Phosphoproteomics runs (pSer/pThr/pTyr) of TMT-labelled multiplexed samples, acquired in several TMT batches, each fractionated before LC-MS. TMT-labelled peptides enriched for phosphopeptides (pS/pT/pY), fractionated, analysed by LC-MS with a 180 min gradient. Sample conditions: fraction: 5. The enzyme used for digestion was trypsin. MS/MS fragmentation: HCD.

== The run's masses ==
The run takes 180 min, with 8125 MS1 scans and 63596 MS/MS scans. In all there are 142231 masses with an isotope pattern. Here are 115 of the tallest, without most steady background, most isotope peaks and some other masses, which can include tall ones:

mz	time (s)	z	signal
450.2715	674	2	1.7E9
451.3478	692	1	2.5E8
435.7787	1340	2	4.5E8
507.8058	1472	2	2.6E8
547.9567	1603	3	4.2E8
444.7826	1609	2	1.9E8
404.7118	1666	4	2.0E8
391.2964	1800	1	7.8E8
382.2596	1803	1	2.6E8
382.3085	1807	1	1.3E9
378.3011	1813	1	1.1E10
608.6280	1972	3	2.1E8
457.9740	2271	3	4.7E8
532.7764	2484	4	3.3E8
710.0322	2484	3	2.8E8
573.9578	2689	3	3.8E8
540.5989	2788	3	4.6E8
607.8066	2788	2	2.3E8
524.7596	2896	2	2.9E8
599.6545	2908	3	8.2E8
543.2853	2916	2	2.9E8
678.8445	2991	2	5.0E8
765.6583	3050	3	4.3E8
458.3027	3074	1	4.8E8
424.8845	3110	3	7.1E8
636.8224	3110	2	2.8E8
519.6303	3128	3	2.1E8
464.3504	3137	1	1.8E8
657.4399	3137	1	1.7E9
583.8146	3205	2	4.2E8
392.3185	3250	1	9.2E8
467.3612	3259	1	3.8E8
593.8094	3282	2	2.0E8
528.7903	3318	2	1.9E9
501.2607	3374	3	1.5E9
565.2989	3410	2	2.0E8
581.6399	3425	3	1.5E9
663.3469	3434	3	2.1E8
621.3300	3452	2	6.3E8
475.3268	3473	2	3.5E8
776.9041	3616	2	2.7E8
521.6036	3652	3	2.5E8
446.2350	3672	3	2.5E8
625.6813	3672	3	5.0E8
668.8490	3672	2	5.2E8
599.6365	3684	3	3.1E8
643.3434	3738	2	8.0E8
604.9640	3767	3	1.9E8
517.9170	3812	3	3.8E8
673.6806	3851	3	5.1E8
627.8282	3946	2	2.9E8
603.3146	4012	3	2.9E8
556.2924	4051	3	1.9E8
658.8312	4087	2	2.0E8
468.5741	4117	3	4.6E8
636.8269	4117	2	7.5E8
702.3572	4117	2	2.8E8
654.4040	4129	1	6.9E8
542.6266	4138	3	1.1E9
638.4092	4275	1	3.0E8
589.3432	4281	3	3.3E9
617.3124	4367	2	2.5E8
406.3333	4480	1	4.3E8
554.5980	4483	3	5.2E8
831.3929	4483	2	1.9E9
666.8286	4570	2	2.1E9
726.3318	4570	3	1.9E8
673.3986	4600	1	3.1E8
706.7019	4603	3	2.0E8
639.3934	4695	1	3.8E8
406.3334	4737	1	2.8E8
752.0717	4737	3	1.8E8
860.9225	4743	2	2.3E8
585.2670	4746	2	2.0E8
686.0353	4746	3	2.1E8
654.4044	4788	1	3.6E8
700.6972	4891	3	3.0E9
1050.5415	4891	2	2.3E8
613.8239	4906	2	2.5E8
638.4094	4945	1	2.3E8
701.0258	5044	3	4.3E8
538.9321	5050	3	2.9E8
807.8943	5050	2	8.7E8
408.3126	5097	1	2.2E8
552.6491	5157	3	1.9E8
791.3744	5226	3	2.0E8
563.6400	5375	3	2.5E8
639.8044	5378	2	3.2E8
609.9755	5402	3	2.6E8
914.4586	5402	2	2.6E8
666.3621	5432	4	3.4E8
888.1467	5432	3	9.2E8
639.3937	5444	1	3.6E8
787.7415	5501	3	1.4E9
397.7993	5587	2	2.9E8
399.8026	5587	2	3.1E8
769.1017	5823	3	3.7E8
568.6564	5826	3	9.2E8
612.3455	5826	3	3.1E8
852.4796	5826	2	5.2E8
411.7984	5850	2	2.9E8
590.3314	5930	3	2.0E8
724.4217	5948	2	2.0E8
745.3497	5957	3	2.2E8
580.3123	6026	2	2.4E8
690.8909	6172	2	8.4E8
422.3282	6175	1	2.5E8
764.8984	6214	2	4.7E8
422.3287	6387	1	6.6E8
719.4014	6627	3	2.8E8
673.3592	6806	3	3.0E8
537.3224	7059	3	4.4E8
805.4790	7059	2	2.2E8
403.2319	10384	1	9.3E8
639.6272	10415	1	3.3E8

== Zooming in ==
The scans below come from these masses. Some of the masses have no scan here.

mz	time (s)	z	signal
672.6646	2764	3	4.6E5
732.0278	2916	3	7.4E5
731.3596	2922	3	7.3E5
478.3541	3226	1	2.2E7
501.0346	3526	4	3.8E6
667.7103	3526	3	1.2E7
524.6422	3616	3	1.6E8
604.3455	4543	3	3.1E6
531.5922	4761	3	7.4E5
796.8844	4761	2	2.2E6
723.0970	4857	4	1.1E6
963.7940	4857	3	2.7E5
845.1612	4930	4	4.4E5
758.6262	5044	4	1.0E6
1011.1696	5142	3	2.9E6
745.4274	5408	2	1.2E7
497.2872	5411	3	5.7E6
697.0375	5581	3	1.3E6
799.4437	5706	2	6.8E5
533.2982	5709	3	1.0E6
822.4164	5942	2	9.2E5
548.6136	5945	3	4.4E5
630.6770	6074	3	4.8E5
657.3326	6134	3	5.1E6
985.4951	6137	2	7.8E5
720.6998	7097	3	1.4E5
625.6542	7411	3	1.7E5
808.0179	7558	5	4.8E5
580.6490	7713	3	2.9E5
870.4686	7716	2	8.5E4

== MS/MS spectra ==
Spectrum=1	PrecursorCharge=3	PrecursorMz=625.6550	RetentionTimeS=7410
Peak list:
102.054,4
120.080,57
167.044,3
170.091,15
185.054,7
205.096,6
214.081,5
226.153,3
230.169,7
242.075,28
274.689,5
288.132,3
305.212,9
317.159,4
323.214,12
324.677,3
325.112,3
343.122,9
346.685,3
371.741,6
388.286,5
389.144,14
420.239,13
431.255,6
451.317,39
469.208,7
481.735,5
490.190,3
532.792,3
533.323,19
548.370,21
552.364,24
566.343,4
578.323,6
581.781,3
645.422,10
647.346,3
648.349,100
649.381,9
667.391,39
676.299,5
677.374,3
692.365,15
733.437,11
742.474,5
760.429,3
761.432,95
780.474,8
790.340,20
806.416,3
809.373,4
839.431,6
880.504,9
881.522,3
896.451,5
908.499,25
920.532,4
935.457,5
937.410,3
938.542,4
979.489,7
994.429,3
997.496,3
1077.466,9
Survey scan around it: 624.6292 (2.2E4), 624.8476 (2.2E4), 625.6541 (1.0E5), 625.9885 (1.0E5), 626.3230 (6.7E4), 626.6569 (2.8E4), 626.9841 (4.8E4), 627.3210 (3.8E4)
Peptide matches:
#1 [TMTpro]-S[Phospho]GFNFGTLDTK[TMTpro], probability 95%
Annotated peaks:
y1	451.317
y2	552.364
y3	667.391
y4	780.474
y5	881.522
y6	938.542
b3	676.299
b4	790.340
b5	937.410
b6	994.429
y3-H2O	649.381
y6-H2O	920.532
b2-H3PO4	431.255
b3-H3PO4	578.323
b4-H3PO4	692.365
b5-H3PO4	839.431
b6-H3PO4	896.451
b7-H3PO4	997.496
b7-H2O	1077.466
imm(F)	120.080
intact tag	305.212

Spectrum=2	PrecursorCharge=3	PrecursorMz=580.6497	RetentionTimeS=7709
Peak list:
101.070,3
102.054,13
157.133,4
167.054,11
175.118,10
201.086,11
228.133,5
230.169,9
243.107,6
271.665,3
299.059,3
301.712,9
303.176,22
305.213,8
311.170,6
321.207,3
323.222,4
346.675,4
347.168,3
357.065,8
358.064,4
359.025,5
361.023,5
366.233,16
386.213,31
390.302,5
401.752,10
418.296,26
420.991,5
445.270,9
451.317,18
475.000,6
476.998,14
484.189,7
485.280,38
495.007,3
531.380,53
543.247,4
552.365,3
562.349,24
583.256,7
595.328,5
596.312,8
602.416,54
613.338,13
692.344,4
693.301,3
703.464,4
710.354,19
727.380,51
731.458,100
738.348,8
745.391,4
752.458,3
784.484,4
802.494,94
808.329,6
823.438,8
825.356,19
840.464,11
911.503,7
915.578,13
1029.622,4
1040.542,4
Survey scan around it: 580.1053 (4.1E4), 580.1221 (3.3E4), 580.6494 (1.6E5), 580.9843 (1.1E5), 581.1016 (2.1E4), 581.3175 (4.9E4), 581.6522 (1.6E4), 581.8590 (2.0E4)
Peptide matches:
#1 [TMTpro]-LLAEALNQVT[Phospho]QR, probability 99%
Annotated peaks:
y1	175.118
y2	303.176
y3	484.189
y4	583.256
y6	825.356
b1	418.296
b2	531.380
b3	602.416
b4	731.458
b5	802.494
b6	915.578
b7	1029.622
y3-H3PO4	386.213
y4-H3PO4	485.280
y5-H3PO4	613.338
y5-H2O	693.301
y6-H3PO4	727.380
y6-NH3	808.329
y7-H3PO4	840.464
y8-H3PO4	911.503
y9-H3PO4	1040.542
b5-H2O	784.484
a1	390.302
a4	703.464
int(AE)	201.086
int(LN)	228.133
int(NQ)	243.107
imm(Q)	101.070
imm(E)	102.054
intact tag	305.213

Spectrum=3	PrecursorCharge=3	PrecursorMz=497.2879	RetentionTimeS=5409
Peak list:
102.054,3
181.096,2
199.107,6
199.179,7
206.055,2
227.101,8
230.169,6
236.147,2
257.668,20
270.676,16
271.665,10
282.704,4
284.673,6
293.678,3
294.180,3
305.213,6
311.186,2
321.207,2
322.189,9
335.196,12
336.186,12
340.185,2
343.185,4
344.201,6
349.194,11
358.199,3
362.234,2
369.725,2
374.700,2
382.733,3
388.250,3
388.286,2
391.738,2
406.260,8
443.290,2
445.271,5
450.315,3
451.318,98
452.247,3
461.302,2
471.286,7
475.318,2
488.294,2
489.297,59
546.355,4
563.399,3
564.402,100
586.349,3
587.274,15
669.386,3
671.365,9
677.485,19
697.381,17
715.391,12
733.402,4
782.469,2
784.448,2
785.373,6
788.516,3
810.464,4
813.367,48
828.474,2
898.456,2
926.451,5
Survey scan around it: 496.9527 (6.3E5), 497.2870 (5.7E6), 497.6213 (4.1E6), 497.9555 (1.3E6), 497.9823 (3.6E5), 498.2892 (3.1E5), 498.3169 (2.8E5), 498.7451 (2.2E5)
Peptide matches:
#1 [TMTpro]-TT[Phospho]PEIIK[TMTpro], probability 98%
Annotated peaks:
y1	451.318
y2	564.402
y2^2	282.704
y3	677.485
b1	406.260
b2	587.274
b4	813.367
b5	926.451
y4-H2O	788.516
y5-H2O^2	443.290
b2-H3PO4	489.297
b3-H3PO4	586.349
b4-H3PO4	715.391
b5-H3PO4	828.474
a4	785.373
a5	898.456
int(PE-CO)	199.107
int(PE)	227.101
int(PEI)	340.185
imm(E)	102.054
intact tag	305.213

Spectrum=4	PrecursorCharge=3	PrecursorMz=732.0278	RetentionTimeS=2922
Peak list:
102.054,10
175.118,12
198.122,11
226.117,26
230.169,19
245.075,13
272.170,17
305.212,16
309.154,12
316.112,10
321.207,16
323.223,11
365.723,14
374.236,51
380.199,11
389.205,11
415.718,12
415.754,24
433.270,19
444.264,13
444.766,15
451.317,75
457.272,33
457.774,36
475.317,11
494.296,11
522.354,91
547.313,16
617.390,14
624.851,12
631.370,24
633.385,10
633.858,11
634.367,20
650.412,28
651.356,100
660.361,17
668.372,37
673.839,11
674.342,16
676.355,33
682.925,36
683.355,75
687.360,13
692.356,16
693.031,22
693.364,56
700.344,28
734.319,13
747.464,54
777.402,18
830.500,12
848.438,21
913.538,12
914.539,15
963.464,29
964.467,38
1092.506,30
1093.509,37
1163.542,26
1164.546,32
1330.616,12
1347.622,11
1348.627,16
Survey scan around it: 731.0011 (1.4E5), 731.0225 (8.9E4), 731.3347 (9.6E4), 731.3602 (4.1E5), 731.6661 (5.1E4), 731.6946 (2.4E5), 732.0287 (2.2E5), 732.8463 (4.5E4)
Peptide matches:
#1 [TMTpro]-QNETADEATT[Phospho]PQAK[TMTpro] via the M+2 peak, probability 98%
Annotated peaks:
y1	451.317
y2	522.354
y3	650.412
y4	747.464
y4^2	374.236
b1	433.270
b2	547.313
b3	676.355
b4	777.402
b5	848.438
b6	963.464
b7	1092.506
b8	1163.542
y3-NH3	633.385
y4-NH3^2	365.723
y5-H3PO4	830.500
y5-H3PO4^2	415.754
b10-H3PO4	1347.622
int(ADE)	316.112
imm(E)	102.054
intact tag	305.212
b6 13C	964.467
b7 13C	1093.509
b8 13C	1164.546
b10-H3PO4 13C	1348.627

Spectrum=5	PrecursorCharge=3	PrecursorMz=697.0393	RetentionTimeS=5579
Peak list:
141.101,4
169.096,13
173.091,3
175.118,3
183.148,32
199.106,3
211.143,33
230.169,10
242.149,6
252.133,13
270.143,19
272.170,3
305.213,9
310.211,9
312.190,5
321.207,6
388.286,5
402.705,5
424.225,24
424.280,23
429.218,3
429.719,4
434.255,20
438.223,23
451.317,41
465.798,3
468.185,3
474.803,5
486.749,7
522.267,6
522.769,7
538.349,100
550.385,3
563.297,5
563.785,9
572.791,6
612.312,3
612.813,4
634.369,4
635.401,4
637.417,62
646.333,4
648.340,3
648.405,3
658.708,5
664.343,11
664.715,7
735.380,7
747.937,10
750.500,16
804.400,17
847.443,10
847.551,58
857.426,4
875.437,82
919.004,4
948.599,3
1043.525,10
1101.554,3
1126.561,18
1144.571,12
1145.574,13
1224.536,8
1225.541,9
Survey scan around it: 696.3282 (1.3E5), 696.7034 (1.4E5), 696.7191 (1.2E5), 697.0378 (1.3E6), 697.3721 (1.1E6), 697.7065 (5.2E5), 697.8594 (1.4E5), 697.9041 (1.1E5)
Peptide matches:
#1 [TMTpro]-EQ[Deamidated]T[Phospho]ASAPATPLVSK[TMTpro], probability 70%
Annotated peaks:
y1	451.317
y2	538.349
y3	637.417
y4	750.500
y5	847.551
y5^2	424.280
y6	948.599
y6^2	474.803
b1	434.255
b2	563.297
y3-H2O^2	310.211
y6-H2O^2	465.798
b3-H3PO4	646.333
b5-H3PO4	804.400
b6-H3PO4	875.437
b8-H3PO4	1043.525
b9-H3PO4	1144.571
b9-H2O	1224.536
int(AP-CO)	141.101
int(AP)	169.096
int(AT)	173.091
int(PL-CO)	183.148
int(TP)	199.106
int(PL)	211.143
int(PAT-H2O)	252.133
int(PAT)	270.143
int(TPL)	312.190
intact tag	305.213
b9-H3PO4 13C	1145.574
b9-H2O 13C	1225.541

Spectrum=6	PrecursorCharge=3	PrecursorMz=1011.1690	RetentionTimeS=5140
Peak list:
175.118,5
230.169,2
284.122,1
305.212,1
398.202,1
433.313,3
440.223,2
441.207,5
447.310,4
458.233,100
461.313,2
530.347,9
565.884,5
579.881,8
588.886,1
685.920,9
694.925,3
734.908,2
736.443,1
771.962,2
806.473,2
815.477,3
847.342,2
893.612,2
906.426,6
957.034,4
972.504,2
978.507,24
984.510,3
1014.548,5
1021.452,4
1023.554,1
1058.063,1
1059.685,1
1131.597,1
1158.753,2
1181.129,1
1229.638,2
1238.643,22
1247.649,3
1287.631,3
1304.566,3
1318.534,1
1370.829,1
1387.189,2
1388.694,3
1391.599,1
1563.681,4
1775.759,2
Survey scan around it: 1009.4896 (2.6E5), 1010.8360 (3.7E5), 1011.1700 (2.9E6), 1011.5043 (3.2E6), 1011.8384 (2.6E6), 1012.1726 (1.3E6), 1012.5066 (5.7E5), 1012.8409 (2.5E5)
Peptide matches: none found

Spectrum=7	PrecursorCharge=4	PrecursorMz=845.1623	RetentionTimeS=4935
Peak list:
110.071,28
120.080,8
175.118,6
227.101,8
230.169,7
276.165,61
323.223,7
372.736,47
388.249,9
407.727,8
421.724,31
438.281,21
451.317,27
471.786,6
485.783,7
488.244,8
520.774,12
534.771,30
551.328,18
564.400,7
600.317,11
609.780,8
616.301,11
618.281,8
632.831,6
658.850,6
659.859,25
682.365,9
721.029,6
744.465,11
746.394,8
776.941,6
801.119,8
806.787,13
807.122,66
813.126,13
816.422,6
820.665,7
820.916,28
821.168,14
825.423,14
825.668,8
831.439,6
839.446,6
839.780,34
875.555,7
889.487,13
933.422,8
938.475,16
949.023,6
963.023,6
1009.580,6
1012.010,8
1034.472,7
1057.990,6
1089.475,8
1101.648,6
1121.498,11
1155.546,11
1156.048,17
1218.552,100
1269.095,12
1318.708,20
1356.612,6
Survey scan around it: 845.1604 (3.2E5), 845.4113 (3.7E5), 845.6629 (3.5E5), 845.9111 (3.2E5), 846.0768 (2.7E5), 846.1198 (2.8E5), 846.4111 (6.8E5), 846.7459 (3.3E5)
Peptide matches:
#1 [TMTpro]-SIRT[Phospho]PEPVVQTGPEFHPSTSTEQPDTR, probability 80%
#2 [TMTpro]-S[Phospho]IRTPEPVVQTGPEFHPSTSTEQPDTR, probability 20%
Annotated peaks for the first candidate:
y1	175.118
y2	276.165
y4	488.244
y5	616.301
y8	933.422
y9	1034.472
y10	1121.498
y11	1218.552
y11^2	609.780
y21^2	1155.546
b4^2	421.724
b6^2	534.771
b8^2	632.831
b9^2	682.365
b10^2	746.394
b12^2	825.423
b14^2	938.475
b15^2	1012.010
b4-H3PO4	744.465
b4-H3PO4^2	372.736
b6-H3PO4^2	485.783
b12-H2O^2	816.422
b14-H3PO4^2	889.487
b15-H3PO4^2	963.023
prec-H3PO4^4	820.665
int(PE)	227.101
imm(H)	110.071
imm(F)	120.080
y21^2 13C	1156.048

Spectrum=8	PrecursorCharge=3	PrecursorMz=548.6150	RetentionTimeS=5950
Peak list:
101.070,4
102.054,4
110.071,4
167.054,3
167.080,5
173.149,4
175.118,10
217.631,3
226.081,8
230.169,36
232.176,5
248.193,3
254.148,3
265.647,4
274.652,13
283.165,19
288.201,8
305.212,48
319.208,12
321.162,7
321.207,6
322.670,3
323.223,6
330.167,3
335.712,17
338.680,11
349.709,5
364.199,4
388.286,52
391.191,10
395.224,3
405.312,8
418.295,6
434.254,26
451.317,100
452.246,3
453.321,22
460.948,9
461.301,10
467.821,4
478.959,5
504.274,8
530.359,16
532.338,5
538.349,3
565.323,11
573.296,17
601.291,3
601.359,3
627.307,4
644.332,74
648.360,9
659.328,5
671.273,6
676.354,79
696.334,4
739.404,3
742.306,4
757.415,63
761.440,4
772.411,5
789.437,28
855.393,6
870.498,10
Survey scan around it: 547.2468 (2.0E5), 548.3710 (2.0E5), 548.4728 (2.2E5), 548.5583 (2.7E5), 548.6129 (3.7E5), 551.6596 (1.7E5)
Peptide matches:
#1 [TMTpro]-ENQLLAS[Phospho]LSER, probability 99%
Annotated peaks:
y1	175.118
y3	391.191
y4	504.274
y5	671.273
y6	742.306
y7	855.393
b1	434.254
b3	676.354
b4	789.437
y5-H3PO4	573.296
y6-H3PO4	644.332
y6-H3PO4^2	322.670
y7-H3PO4	757.415
y8-H3PO4	870.498
b3-NH3	659.328
b4-NH3	772.411
a3	648.360
a4	761.440
imm(Q)	101.070
imm(E)	102.054
intact tag	305.212

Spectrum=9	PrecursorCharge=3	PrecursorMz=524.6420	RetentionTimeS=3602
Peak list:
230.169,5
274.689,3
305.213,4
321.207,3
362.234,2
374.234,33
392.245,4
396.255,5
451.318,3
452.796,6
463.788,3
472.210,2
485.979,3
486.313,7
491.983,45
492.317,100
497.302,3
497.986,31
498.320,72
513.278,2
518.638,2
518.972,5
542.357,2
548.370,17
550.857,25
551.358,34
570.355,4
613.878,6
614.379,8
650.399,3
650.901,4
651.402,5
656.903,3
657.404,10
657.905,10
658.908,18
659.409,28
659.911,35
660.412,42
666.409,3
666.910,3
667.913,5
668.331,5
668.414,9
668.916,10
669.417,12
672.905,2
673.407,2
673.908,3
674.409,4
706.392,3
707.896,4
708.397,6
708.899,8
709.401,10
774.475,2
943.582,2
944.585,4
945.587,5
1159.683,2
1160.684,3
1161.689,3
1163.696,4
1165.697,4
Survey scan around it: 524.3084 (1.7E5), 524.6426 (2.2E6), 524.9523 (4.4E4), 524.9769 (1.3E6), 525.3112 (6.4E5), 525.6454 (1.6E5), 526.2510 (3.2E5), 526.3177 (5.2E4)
Peptide matches:
#1 [TMTpro]-S[Phospho]PVISRPK[TMTpro], probability 70%
Annotated peaks:
y1	451.318
y2	548.370
y2^2	274.689
y4^2	396.255
y5^2	452.796
y7^2	550.857
b1	472.210
b3	668.331
y4-NH3	774.475
b3-H3PO4	570.355
b6-H3PO4^2	463.788
prec-H3PO4^3	491.983
prec-H2O^3	518.638
intact tag	305.213
y7^2 13C	551.358

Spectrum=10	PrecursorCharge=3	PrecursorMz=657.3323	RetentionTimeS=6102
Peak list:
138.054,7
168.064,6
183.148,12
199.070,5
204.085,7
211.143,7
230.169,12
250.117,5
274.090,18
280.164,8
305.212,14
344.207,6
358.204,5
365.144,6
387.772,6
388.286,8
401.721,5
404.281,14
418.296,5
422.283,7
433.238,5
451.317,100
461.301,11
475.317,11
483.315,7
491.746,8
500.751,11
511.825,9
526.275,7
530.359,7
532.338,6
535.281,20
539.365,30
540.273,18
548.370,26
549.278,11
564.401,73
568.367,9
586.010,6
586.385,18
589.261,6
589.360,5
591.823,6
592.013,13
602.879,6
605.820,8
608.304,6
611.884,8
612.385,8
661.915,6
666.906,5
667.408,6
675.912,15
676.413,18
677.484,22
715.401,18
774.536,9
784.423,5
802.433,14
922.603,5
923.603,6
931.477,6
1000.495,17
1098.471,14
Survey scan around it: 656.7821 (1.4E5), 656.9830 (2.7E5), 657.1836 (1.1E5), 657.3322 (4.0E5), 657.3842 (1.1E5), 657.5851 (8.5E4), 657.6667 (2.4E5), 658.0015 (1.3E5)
Peptide matches:
#1 [TMTpro]-VAGGS[Phospho]GSES[Phospho]PLLK[TMTpro], probability 90%
#2 [TMTpro]-VAGGSGS[Phospho]ES[Phospho]PLLK[TMTpro], probability 10%
Annotated peaks for the first candidate:
y1	451.317
y2	564.401
y3	677.484
y4	774.536
y4^2	387.772
b1	404.281
b2	475.317
b3	532.338
b4	589.360
y5-H3PO4^2	422.283
b6-H3PO4	715.401
b7-H3PO4	802.433
b8-H3PO4	931.477
b9-H3PO4	1098.471
intact tag	305.212

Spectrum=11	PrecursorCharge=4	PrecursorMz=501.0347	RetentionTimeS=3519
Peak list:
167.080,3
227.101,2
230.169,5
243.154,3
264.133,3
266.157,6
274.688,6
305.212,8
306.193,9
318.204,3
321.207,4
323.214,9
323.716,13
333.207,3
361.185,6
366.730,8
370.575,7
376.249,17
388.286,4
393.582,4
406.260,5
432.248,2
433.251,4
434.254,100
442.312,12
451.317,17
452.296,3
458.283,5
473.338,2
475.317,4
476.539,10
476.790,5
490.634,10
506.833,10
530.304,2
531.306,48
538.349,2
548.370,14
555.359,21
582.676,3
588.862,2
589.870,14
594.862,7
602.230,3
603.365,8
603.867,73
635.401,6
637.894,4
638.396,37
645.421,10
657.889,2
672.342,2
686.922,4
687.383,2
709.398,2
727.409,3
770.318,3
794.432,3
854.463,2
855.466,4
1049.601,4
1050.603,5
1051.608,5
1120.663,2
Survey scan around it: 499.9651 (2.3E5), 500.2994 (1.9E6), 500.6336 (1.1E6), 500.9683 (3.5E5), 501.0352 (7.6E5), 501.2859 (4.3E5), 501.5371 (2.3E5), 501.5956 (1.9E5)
Peptide matches:
#1 [TMTpro]-EPPPS[Phospho]PEK[TMTpro]K[TMTpro], probability 99%
Annotated peaks:
y1	451.317
y2^2	442.312
y3^2	506.833
y4^2	555.359
y4^3	370.575
y6^2	687.383
b1	434.254
b2	531.306
y5-H3PO4^2	589.870
y6-H3PO4^2	638.396
y7-H3PO4^2	686.922
b5-H3PO4	794.432
a1	406.260
prec-H3PO4^4	476.539
int(PE)	227.101
intact tag	305.212
prec-H3PO4^4 13C	476.790

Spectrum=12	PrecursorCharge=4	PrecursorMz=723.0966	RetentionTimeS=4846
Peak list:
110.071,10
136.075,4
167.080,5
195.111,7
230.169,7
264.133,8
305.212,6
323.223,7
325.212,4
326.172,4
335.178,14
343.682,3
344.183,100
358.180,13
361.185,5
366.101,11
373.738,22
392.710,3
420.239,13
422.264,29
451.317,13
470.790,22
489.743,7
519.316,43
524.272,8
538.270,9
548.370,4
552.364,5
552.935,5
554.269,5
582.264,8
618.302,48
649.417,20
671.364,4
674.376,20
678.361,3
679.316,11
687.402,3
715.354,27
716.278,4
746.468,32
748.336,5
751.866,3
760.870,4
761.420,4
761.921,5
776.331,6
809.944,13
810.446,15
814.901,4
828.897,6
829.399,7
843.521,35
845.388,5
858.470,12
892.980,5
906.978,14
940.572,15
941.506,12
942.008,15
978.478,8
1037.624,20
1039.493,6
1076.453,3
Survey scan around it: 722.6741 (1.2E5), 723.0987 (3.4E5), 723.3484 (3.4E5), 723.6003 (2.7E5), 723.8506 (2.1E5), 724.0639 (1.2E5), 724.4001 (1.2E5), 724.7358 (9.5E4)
Peptide matches:
#1 [TMTpro]-DES[Phospho]PPPS[Phospho]PPPSYHPPPPPTK[TMTpro], probability 98%
Annotated peaks:
y1	451.317
y2	552.364
y3	649.417
y3^2	325.212
y4	746.468
y4^2	373.738
y5	843.521
y5^2	422.264
y6	940.572
y6^2	470.790
y7	1037.624
y7^2	519.316
y11^2	761.420
y12^2	809.944
y13^2	858.470
b1	420.239
b3	716.278
y14-H3PO4^2	892.980
y15-H3PO4^2	941.506
b3-H3PO4	618.302
b4-H3PO4	715.354
b7-H3PO4	1076.453
int(PP)	195.111
int(PPSYH)	582.264
int(PPPSYH)	679.316
imm(H)	110.071
imm(Y)	136.075
intact tag	305.212
y11^2 13C	761.921
y12^2 13C	810.446
y15-H3PO4^2 13C	942.008

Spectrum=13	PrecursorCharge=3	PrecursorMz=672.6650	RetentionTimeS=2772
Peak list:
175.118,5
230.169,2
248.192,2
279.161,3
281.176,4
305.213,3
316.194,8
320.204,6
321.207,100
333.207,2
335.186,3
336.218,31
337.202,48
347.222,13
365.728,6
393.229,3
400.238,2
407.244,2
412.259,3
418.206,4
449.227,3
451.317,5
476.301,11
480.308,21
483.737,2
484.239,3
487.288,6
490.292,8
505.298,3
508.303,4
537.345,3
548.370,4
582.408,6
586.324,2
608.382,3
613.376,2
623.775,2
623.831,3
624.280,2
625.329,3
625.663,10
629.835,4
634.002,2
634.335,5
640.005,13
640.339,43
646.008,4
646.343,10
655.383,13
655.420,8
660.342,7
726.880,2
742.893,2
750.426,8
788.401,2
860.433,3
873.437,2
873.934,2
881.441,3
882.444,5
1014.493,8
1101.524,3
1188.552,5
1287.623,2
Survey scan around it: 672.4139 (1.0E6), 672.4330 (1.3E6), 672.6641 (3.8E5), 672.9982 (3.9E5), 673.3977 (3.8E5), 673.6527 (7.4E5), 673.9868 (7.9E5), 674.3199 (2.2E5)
Peptide matches:
#1 [TMTpro]-RTS[Phospho]VSSPEQPQPYR, probability 65%
#2 [TMTpro]-RT[Phospho]SVSSPEQPQPYR, probability 25%
Annotated peaks for the first candidate:
y1	175.118
y5	660.342
y6	788.401
y8	1014.493
y9	1101.524
y10	1188.552
y11	1287.623
y3-NH3	418.206
b3-H3PO4^2	316.194
b4-H3PO4^2	365.728
b5-H2O^2	449.227
b9-H3PO4^2	629.835
prec-H3PO4^3	640.005
intact tag	305.213

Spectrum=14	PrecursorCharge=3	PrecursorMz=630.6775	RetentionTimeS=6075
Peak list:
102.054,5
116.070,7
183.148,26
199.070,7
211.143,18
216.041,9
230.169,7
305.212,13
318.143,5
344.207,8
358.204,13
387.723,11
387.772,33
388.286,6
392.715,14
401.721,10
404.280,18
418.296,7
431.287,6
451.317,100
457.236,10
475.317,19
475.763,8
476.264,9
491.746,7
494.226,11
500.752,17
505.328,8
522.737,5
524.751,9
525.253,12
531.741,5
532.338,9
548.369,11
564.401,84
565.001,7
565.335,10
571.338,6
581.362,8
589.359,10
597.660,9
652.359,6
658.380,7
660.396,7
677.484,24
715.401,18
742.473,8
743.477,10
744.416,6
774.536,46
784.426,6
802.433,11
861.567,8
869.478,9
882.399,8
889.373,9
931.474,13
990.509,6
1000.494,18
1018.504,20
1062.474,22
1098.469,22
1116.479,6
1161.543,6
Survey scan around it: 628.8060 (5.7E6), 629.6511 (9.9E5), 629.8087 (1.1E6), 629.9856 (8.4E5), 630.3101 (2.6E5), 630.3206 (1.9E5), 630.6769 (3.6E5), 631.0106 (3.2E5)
Relative to scan 10, the neutral mass is about 79.96 Da lighter. Recurring here: scan 10's b2, b3, b4, y1, y2, y3, y4 and y4^2.
Peptide matches:
#1 [TMTpro]-VAGGS[Phospho]GSESPLLK[TMTpro], probability 98%
Annotated peaks:
y1	451.317
y2	564.401
y3	677.484
y4	774.536
y4^2	387.772
y5	861.567
y5^2	431.287
b1	404.280
b2	475.317
b3	532.338
b4	589.359
b9	1116.479
b5-H3PO4	658.380
b6-H3PO4	715.401
b7-H3PO4	802.433
b7-H2O	882.399
b8-H3PO4	931.474
b9-H3PO4	1018.504
b9-H2O	1098.469
int(PL-CO)	183.148
int(PL)	211.143
imm(E)	102.054
intact tag	305.212

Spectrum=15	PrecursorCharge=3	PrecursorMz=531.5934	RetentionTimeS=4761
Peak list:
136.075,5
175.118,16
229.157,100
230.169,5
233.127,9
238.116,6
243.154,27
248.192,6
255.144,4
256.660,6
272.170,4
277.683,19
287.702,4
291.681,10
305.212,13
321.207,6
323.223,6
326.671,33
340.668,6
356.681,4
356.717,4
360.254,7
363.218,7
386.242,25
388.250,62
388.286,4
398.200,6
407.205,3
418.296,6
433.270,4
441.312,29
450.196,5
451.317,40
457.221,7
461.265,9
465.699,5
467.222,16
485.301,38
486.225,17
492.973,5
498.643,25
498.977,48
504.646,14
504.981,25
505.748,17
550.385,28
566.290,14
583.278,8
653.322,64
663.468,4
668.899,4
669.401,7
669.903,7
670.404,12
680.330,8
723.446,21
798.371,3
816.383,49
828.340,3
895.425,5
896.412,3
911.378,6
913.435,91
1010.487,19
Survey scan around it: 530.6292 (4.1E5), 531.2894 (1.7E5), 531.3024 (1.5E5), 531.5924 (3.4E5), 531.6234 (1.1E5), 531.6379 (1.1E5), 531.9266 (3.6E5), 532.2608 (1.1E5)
Peptide matches:
#1 [TMTpro]-T[Phospho]PPPYSVYER, probability 99%
Annotated peaks:
y1	175.118
y3	467.222
y4	566.290
y5	653.322
y6	816.383
y7	913.435
y7^2	457.221
y8	1010.487
y8^2	505.748
b1	486.225
b2	583.278
b3	680.330
y3-NH3	450.196
y6-H2O	798.371
y7-H2O	895.425
y7-NH3	896.412
b2-H3PO4	485.301
imm(Y)	136.075
intact tag	305.212

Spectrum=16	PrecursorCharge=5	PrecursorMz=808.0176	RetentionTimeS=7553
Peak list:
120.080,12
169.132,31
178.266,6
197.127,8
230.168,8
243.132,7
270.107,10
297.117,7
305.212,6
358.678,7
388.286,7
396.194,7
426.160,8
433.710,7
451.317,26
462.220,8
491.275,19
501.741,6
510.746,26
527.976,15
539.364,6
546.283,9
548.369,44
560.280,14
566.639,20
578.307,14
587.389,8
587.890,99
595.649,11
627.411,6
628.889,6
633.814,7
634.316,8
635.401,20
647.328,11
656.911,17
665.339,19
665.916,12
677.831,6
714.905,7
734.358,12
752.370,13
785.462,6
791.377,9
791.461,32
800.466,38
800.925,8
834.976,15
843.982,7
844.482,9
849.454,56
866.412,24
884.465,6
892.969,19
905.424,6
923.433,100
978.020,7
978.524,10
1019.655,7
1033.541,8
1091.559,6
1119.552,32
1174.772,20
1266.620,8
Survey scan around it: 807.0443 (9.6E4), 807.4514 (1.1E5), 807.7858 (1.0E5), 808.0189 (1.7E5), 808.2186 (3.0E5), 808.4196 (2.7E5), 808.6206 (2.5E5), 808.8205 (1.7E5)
Peptide matches:
#1 [TMTpro]-ADSSSGGGPVFSSTGILEQGLSPGDSS[Phospho]PPK[TMTpro]PK[TMTpro], probability 80%
#2 [TMTpro]-ADSSSGGGPVFSSTGILEQGLSPGDS[Phospho]SPPK[TMTpro]PK[TMTpro], probability 20%
Annotated peaks for the first candidate:
y1	451.317
y2	548.369
y4^2	539.364
y5	1174.772
y5^2	587.890
y7^2	714.905
y9^2	800.925
y10^2	849.454
y10^3	566.639
y11^2	892.969
y11^3	595.649
y13^2	978.020
b2	491.275
b3	578.307
b4	665.339
b5	752.370
b7	866.412
b8	923.433
b10	1119.552
b11	1266.620
y7-H3PO4^2	665.916
y10-H3PO4^2	800.466
y11-H3PO4^2	843.982
y11-NH3^2	884.465
y14-NH3^2	1033.541
b4-H2O	647.328
b5-H2O	734.358
b6-H2O	791.377
b8-H2O	905.424
a10	1091.559
int(PV-CO)	169.132
int(PV)	197.127
int(LE)	243.132
int(PGD)	270.107
int(PPK[TMTpro])	627.411
imm(F)	120.080
intact tag	305.212
y11-H3PO4^2 13C	844.482
y13^2 13C	978.524

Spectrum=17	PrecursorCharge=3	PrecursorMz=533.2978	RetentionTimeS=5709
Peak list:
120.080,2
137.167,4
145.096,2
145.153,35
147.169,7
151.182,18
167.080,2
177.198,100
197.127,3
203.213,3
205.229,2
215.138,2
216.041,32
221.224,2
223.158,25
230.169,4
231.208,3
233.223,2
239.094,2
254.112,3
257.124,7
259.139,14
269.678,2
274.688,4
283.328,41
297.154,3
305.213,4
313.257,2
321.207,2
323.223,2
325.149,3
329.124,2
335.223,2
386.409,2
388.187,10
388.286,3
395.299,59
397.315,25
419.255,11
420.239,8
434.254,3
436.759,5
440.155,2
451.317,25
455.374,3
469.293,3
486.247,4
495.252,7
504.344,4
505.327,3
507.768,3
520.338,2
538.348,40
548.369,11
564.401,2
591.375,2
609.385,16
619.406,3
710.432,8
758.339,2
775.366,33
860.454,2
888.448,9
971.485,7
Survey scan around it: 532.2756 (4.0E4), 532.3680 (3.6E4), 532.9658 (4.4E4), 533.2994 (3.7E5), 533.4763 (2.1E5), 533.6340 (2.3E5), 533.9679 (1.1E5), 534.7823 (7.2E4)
Peptide matches:
#1 [TMTpro]-NLY[Phospho]LTASK[TMTpro], probability 99%
Annotated peaks:
y1	451.317
y2	538.348
y2^2	269.678
y3	609.385
y4	710.432
b1	419.255
b3	775.366
b4	888.448
y2-H2O	520.338
y3-H2O	591.375
b3-NH3	758.339
b5-H2O	971.485
a2	504.344
a4	860.454
imm(Y(ph))	216.041
intact tag	305.213

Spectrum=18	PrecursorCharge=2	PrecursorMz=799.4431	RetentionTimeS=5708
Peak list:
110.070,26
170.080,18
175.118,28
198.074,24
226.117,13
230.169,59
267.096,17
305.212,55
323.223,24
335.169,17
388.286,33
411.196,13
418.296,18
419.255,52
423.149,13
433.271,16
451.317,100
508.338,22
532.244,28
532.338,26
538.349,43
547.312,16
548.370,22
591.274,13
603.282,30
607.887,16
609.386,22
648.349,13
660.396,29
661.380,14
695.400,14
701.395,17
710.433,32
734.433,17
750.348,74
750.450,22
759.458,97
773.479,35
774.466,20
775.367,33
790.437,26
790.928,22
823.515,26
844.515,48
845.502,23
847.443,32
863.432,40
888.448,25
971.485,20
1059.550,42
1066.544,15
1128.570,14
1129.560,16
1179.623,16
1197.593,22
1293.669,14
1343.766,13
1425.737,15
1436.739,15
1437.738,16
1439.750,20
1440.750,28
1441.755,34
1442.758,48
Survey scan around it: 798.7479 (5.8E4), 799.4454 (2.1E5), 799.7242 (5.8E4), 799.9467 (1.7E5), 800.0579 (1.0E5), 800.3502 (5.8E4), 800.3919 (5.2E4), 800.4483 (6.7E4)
Same neutral mass as scan 17, in a different charge state and at about the same time. Shared peaks include that scan's b1, b3, b4, y1, y2, y3 and y4.
Peptide matches:
#1 [TMTpro]-NLY[Phospho]LTASK[TMTpro], probability 99%
Annotated peaks:
y1	451.317
y2	538.349
y3	609.386
y4	710.433
y5	823.515
y6	1066.544
y7	1179.623
b1	419.255
b2	532.338
b3	775.367
b4	888.448
b5-H2O	971.485
b7-H2O	1129.560
prec-H3PO4^2	750.450
prec-H2O^2	790.437
prec-NH3^2	790.928
intact tag	305.212

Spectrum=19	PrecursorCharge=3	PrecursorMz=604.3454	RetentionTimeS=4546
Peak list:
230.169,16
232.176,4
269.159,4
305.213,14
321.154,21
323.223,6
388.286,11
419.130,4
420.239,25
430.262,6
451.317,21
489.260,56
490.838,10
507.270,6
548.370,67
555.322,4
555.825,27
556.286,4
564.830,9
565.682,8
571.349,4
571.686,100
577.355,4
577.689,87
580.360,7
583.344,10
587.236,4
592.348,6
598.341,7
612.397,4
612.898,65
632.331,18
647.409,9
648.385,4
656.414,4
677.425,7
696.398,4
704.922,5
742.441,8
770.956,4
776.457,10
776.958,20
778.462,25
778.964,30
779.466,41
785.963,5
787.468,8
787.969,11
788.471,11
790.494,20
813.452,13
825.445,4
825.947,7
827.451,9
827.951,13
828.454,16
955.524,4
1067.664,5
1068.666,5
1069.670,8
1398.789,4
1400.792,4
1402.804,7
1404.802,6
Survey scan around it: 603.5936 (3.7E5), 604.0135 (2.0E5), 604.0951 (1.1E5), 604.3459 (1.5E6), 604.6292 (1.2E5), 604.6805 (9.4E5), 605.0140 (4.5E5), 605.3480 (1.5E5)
Peptide matches:
#1 [TMTpro]-DS[Phospho]PFK[TMTpro]PK[TMTpro], probability 99%
Annotated peaks:
y1	451.317
y2	548.370
y3^2	490.838
y5^2	612.898
y6^2	696.398
b1	420.239
b2	587.236
b5^2	632.331
y6-H3PO4^2	647.409
b2-H3PO4	489.260
b5-H3PO4^2	583.344
prec-H3PO4^3	571.686
prec-H2O^3	598.341
int(PFK[TMTpro])	677.425
intact tag	305.213

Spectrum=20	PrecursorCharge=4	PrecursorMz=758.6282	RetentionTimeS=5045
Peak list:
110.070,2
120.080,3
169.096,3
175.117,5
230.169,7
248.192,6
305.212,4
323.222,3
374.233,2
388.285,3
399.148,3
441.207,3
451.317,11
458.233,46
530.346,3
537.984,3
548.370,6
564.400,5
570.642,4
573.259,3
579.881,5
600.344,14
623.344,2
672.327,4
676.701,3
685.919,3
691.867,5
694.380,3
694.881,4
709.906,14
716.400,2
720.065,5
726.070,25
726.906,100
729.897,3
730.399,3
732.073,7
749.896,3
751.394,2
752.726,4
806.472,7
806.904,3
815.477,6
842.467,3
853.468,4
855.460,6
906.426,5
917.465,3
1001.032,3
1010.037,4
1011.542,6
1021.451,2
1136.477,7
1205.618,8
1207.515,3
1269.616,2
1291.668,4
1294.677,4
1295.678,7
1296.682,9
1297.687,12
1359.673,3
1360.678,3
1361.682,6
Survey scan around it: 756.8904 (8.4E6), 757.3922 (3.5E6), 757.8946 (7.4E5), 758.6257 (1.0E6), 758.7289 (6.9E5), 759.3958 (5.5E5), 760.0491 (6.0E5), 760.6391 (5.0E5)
Peptide matches:
#1 [TMTpro]-RK[TMTpro]PS[Phospho]VPDTASPADDSFVDPGER, probability 95%
Annotated peaks:
y1	175.117
y4	458.233
y5	573.259
y6	672.327
y8	906.426
y9	1021.451
y10	1136.477
y11	1207.515
y4-NH3	441.207
b4-H3PO4^2	530.346
b5-H3PO4^2	579.881
b7-H3PO4^2	685.919
b10-H3PO4^2	815.477
b10-H2O^2	855.460
int(PADD)	399.148
imm(F)	120.080
intact tag	305.212

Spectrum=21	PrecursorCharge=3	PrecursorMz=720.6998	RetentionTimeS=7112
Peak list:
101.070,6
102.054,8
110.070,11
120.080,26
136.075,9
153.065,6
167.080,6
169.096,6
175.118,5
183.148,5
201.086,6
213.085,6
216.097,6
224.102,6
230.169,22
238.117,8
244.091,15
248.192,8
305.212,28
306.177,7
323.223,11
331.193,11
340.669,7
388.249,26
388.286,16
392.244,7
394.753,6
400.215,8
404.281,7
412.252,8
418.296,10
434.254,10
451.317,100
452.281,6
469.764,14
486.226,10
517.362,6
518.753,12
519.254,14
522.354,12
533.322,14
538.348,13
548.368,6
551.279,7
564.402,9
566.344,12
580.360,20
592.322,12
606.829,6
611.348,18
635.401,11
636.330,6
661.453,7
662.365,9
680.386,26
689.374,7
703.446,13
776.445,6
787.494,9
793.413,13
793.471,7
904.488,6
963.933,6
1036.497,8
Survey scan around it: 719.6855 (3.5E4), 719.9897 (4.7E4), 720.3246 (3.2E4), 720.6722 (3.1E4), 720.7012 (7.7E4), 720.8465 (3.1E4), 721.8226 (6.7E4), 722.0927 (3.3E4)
Peptide matches:
#1 [TMTpro]-T[Phospho]PPLQDMAELNDK[TMTpro], probability 99%
Annotated peaks:
y1	451.317
y2	566.344
y3	680.386
y4	793.471
b1	486.226
b4	793.413
b6	1036.497
y4-NH3	776.445
int(PPLQD)	551.279
imm(Q)	101.070
imm(E)	102.054
intact tag	305.212

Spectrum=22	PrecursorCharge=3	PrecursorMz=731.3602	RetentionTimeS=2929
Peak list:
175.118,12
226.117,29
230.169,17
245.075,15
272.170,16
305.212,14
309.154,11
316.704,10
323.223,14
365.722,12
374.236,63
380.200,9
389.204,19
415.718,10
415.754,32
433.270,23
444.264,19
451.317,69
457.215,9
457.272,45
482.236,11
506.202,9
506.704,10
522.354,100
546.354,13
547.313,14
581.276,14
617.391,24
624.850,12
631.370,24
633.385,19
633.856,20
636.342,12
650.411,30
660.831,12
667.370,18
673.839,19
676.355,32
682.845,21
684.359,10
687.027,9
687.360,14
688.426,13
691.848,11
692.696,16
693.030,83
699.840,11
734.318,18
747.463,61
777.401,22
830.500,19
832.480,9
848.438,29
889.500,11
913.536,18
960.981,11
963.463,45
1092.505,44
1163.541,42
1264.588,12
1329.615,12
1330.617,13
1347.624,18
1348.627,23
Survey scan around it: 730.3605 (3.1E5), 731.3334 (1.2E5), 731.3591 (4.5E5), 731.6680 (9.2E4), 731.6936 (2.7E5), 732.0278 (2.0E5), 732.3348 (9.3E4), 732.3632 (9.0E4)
Peptide matches:
#1 [TMTpro]-QNETADEATT[Phospho]PQAK[TMTpro], probability 99%
Annotated peaks:
y1	451.317
y2	522.354
y3	650.411
y4	747.463
y4^2	374.236
b1	433.270
b2	547.313
b3	676.355
b4	777.401
b5	848.438
b6	963.463
b7	1092.505
b8	1163.541
b9	1264.588
y3-NH3	633.385
y4-NH3^2	365.722
y5-H3PO4	830.500
y5-H3PO4^2	415.754
b10-H3PO4	1347.624
int(PQ)	226.117
int(DE)	245.075
intact tag	305.212
b10-H3PO4 13C	1348.627

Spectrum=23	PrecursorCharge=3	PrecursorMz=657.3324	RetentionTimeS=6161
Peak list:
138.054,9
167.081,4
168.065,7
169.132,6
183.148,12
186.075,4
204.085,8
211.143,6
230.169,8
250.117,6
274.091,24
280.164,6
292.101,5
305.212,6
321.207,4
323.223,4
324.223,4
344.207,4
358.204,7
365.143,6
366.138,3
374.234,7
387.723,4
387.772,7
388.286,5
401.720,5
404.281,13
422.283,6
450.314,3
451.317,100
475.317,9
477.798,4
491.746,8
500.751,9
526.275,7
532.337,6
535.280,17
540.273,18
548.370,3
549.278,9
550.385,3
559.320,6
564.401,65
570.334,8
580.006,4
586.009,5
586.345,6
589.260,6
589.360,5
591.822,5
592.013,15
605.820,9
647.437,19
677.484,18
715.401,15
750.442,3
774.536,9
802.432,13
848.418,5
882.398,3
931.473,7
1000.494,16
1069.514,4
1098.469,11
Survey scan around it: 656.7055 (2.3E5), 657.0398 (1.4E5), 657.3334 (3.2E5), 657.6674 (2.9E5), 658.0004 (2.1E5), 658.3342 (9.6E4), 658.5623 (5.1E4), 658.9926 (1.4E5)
Same precursor as scan 10. The peaks in common include scan 10's b2, b3, b4, y1, y2, y3, y4 and y4^2.
Peptide matches:
#1 [TMTpro]-VAGGS[Phospho]GSES[Phospho]PLLK[TMTpro], probability 95%
Annotated peaks:
y1	451.317
y2	564.401
y3	677.484
y4	774.536
y4^2	387.772
b1	404.281
b2	475.317
b3	532.337
b4	589.360
y5-H3PO4^2	422.283
b6-H3PO4	715.401
b7-H3PO4	802.432
b7-H2O	882.398
b8-H3PO4	931.473
b9-H3PO4	1098.469
int(PL-CO)	183.148
int(PL)	211.143
intact tag	305.212

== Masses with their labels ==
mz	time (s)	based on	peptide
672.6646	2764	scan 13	[TMTpro]-RTS[Phospho]VSSPEQPQPYR (site uncertain)
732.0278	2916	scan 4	[TMTpro]-QNETADEATT[Phospho]PQAK[TMTpro] via the M+2 peak
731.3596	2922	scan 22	[TMTpro]-QNETADEATT[Phospho]PQAK[TMTpro]
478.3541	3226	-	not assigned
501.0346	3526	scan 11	[TMTpro]-EPPPS[Phospho]PEK[TMTpro]K[TMTpro]
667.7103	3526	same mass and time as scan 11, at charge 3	[TMTpro]-EPPPS[Phospho]PEK[TMTpro]K[TMTpro]
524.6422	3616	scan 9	[TMTpro]-S[Phospho]PVISRPK[TMTpro] (uncertain)
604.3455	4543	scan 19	[TMTpro]-DS[Phospho]PFK[TMTpro]PK[TMTpro]
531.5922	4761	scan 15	[TMTpro]-T[Phospho]PPPYSVYER
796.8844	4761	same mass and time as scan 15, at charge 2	[TMTpro]-T[Phospho]PPPYSVYER
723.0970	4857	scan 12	[TMTpro]-DES[Phospho]PPPS[Phospho]PPPSYHPPPPPTK[TMTpro]
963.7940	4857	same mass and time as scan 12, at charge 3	[TMTpro]-DES[Phospho]PPPS[Phospho]PPPSYHPPPPPTK[TMTpro]
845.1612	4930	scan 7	[TMTpro]-SIRT[Phospho]PEPVVQTGPEFHPSTSTEQPDTR (site uncertain)
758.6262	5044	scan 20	[TMTpro]-RK[TMTpro]PS[Phospho]VPDTASPADDSFVDPGER
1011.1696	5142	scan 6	not assigned
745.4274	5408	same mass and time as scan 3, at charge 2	[TMTpro]-TT[Phospho]PEIIK[TMTpro]
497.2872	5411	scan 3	[TMTpro]-TT[Phospho]PEIIK[TMTpro]
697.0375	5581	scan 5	[TMTpro]-EQ[Deamidated]T[Phospho]ASAPATPLVSK[TMTpro] (uncertain)
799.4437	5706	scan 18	[TMTpro]-NLY[Phospho]LTASK[TMTpro]
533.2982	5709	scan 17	[TMTpro]-NLY[Phospho]LTASK[TMTpro]
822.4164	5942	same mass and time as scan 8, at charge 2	[TMTpro]-ENQLLAS[Phospho]LSER
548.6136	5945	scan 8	[TMTpro]-ENQLLAS[Phospho]LSER
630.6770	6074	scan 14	[TMTpro]-VAGGS[Phospho]GSESPLLK[TMTpro]
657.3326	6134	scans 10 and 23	[TMTpro]-VAGGS[Phospho]GSES[Phospho]PLLK[TMTpro]
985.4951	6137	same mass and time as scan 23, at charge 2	[TMTpro]-VAGGS[Phospho]GSES[Phospho]PLLK[TMTpro]
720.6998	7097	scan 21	[TMTpro]-T[Phospho]PPLQDMAELNDK[TMTpro]
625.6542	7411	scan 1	[TMTpro]-S[Phospho]GFNFGTLDTK[TMTpro]
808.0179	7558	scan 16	[TMTpro]-ADSSSGGGPVFSSTGILEQGLSPGDSS[Phospho]PPK[TMTpro]PK[TMTpro] (site uncertain)
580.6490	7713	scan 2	[TMTpro]-LLAEALNQVT[Phospho]QR
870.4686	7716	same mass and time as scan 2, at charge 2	[TMTpro]-LLAEALNQVT[Phospho]QR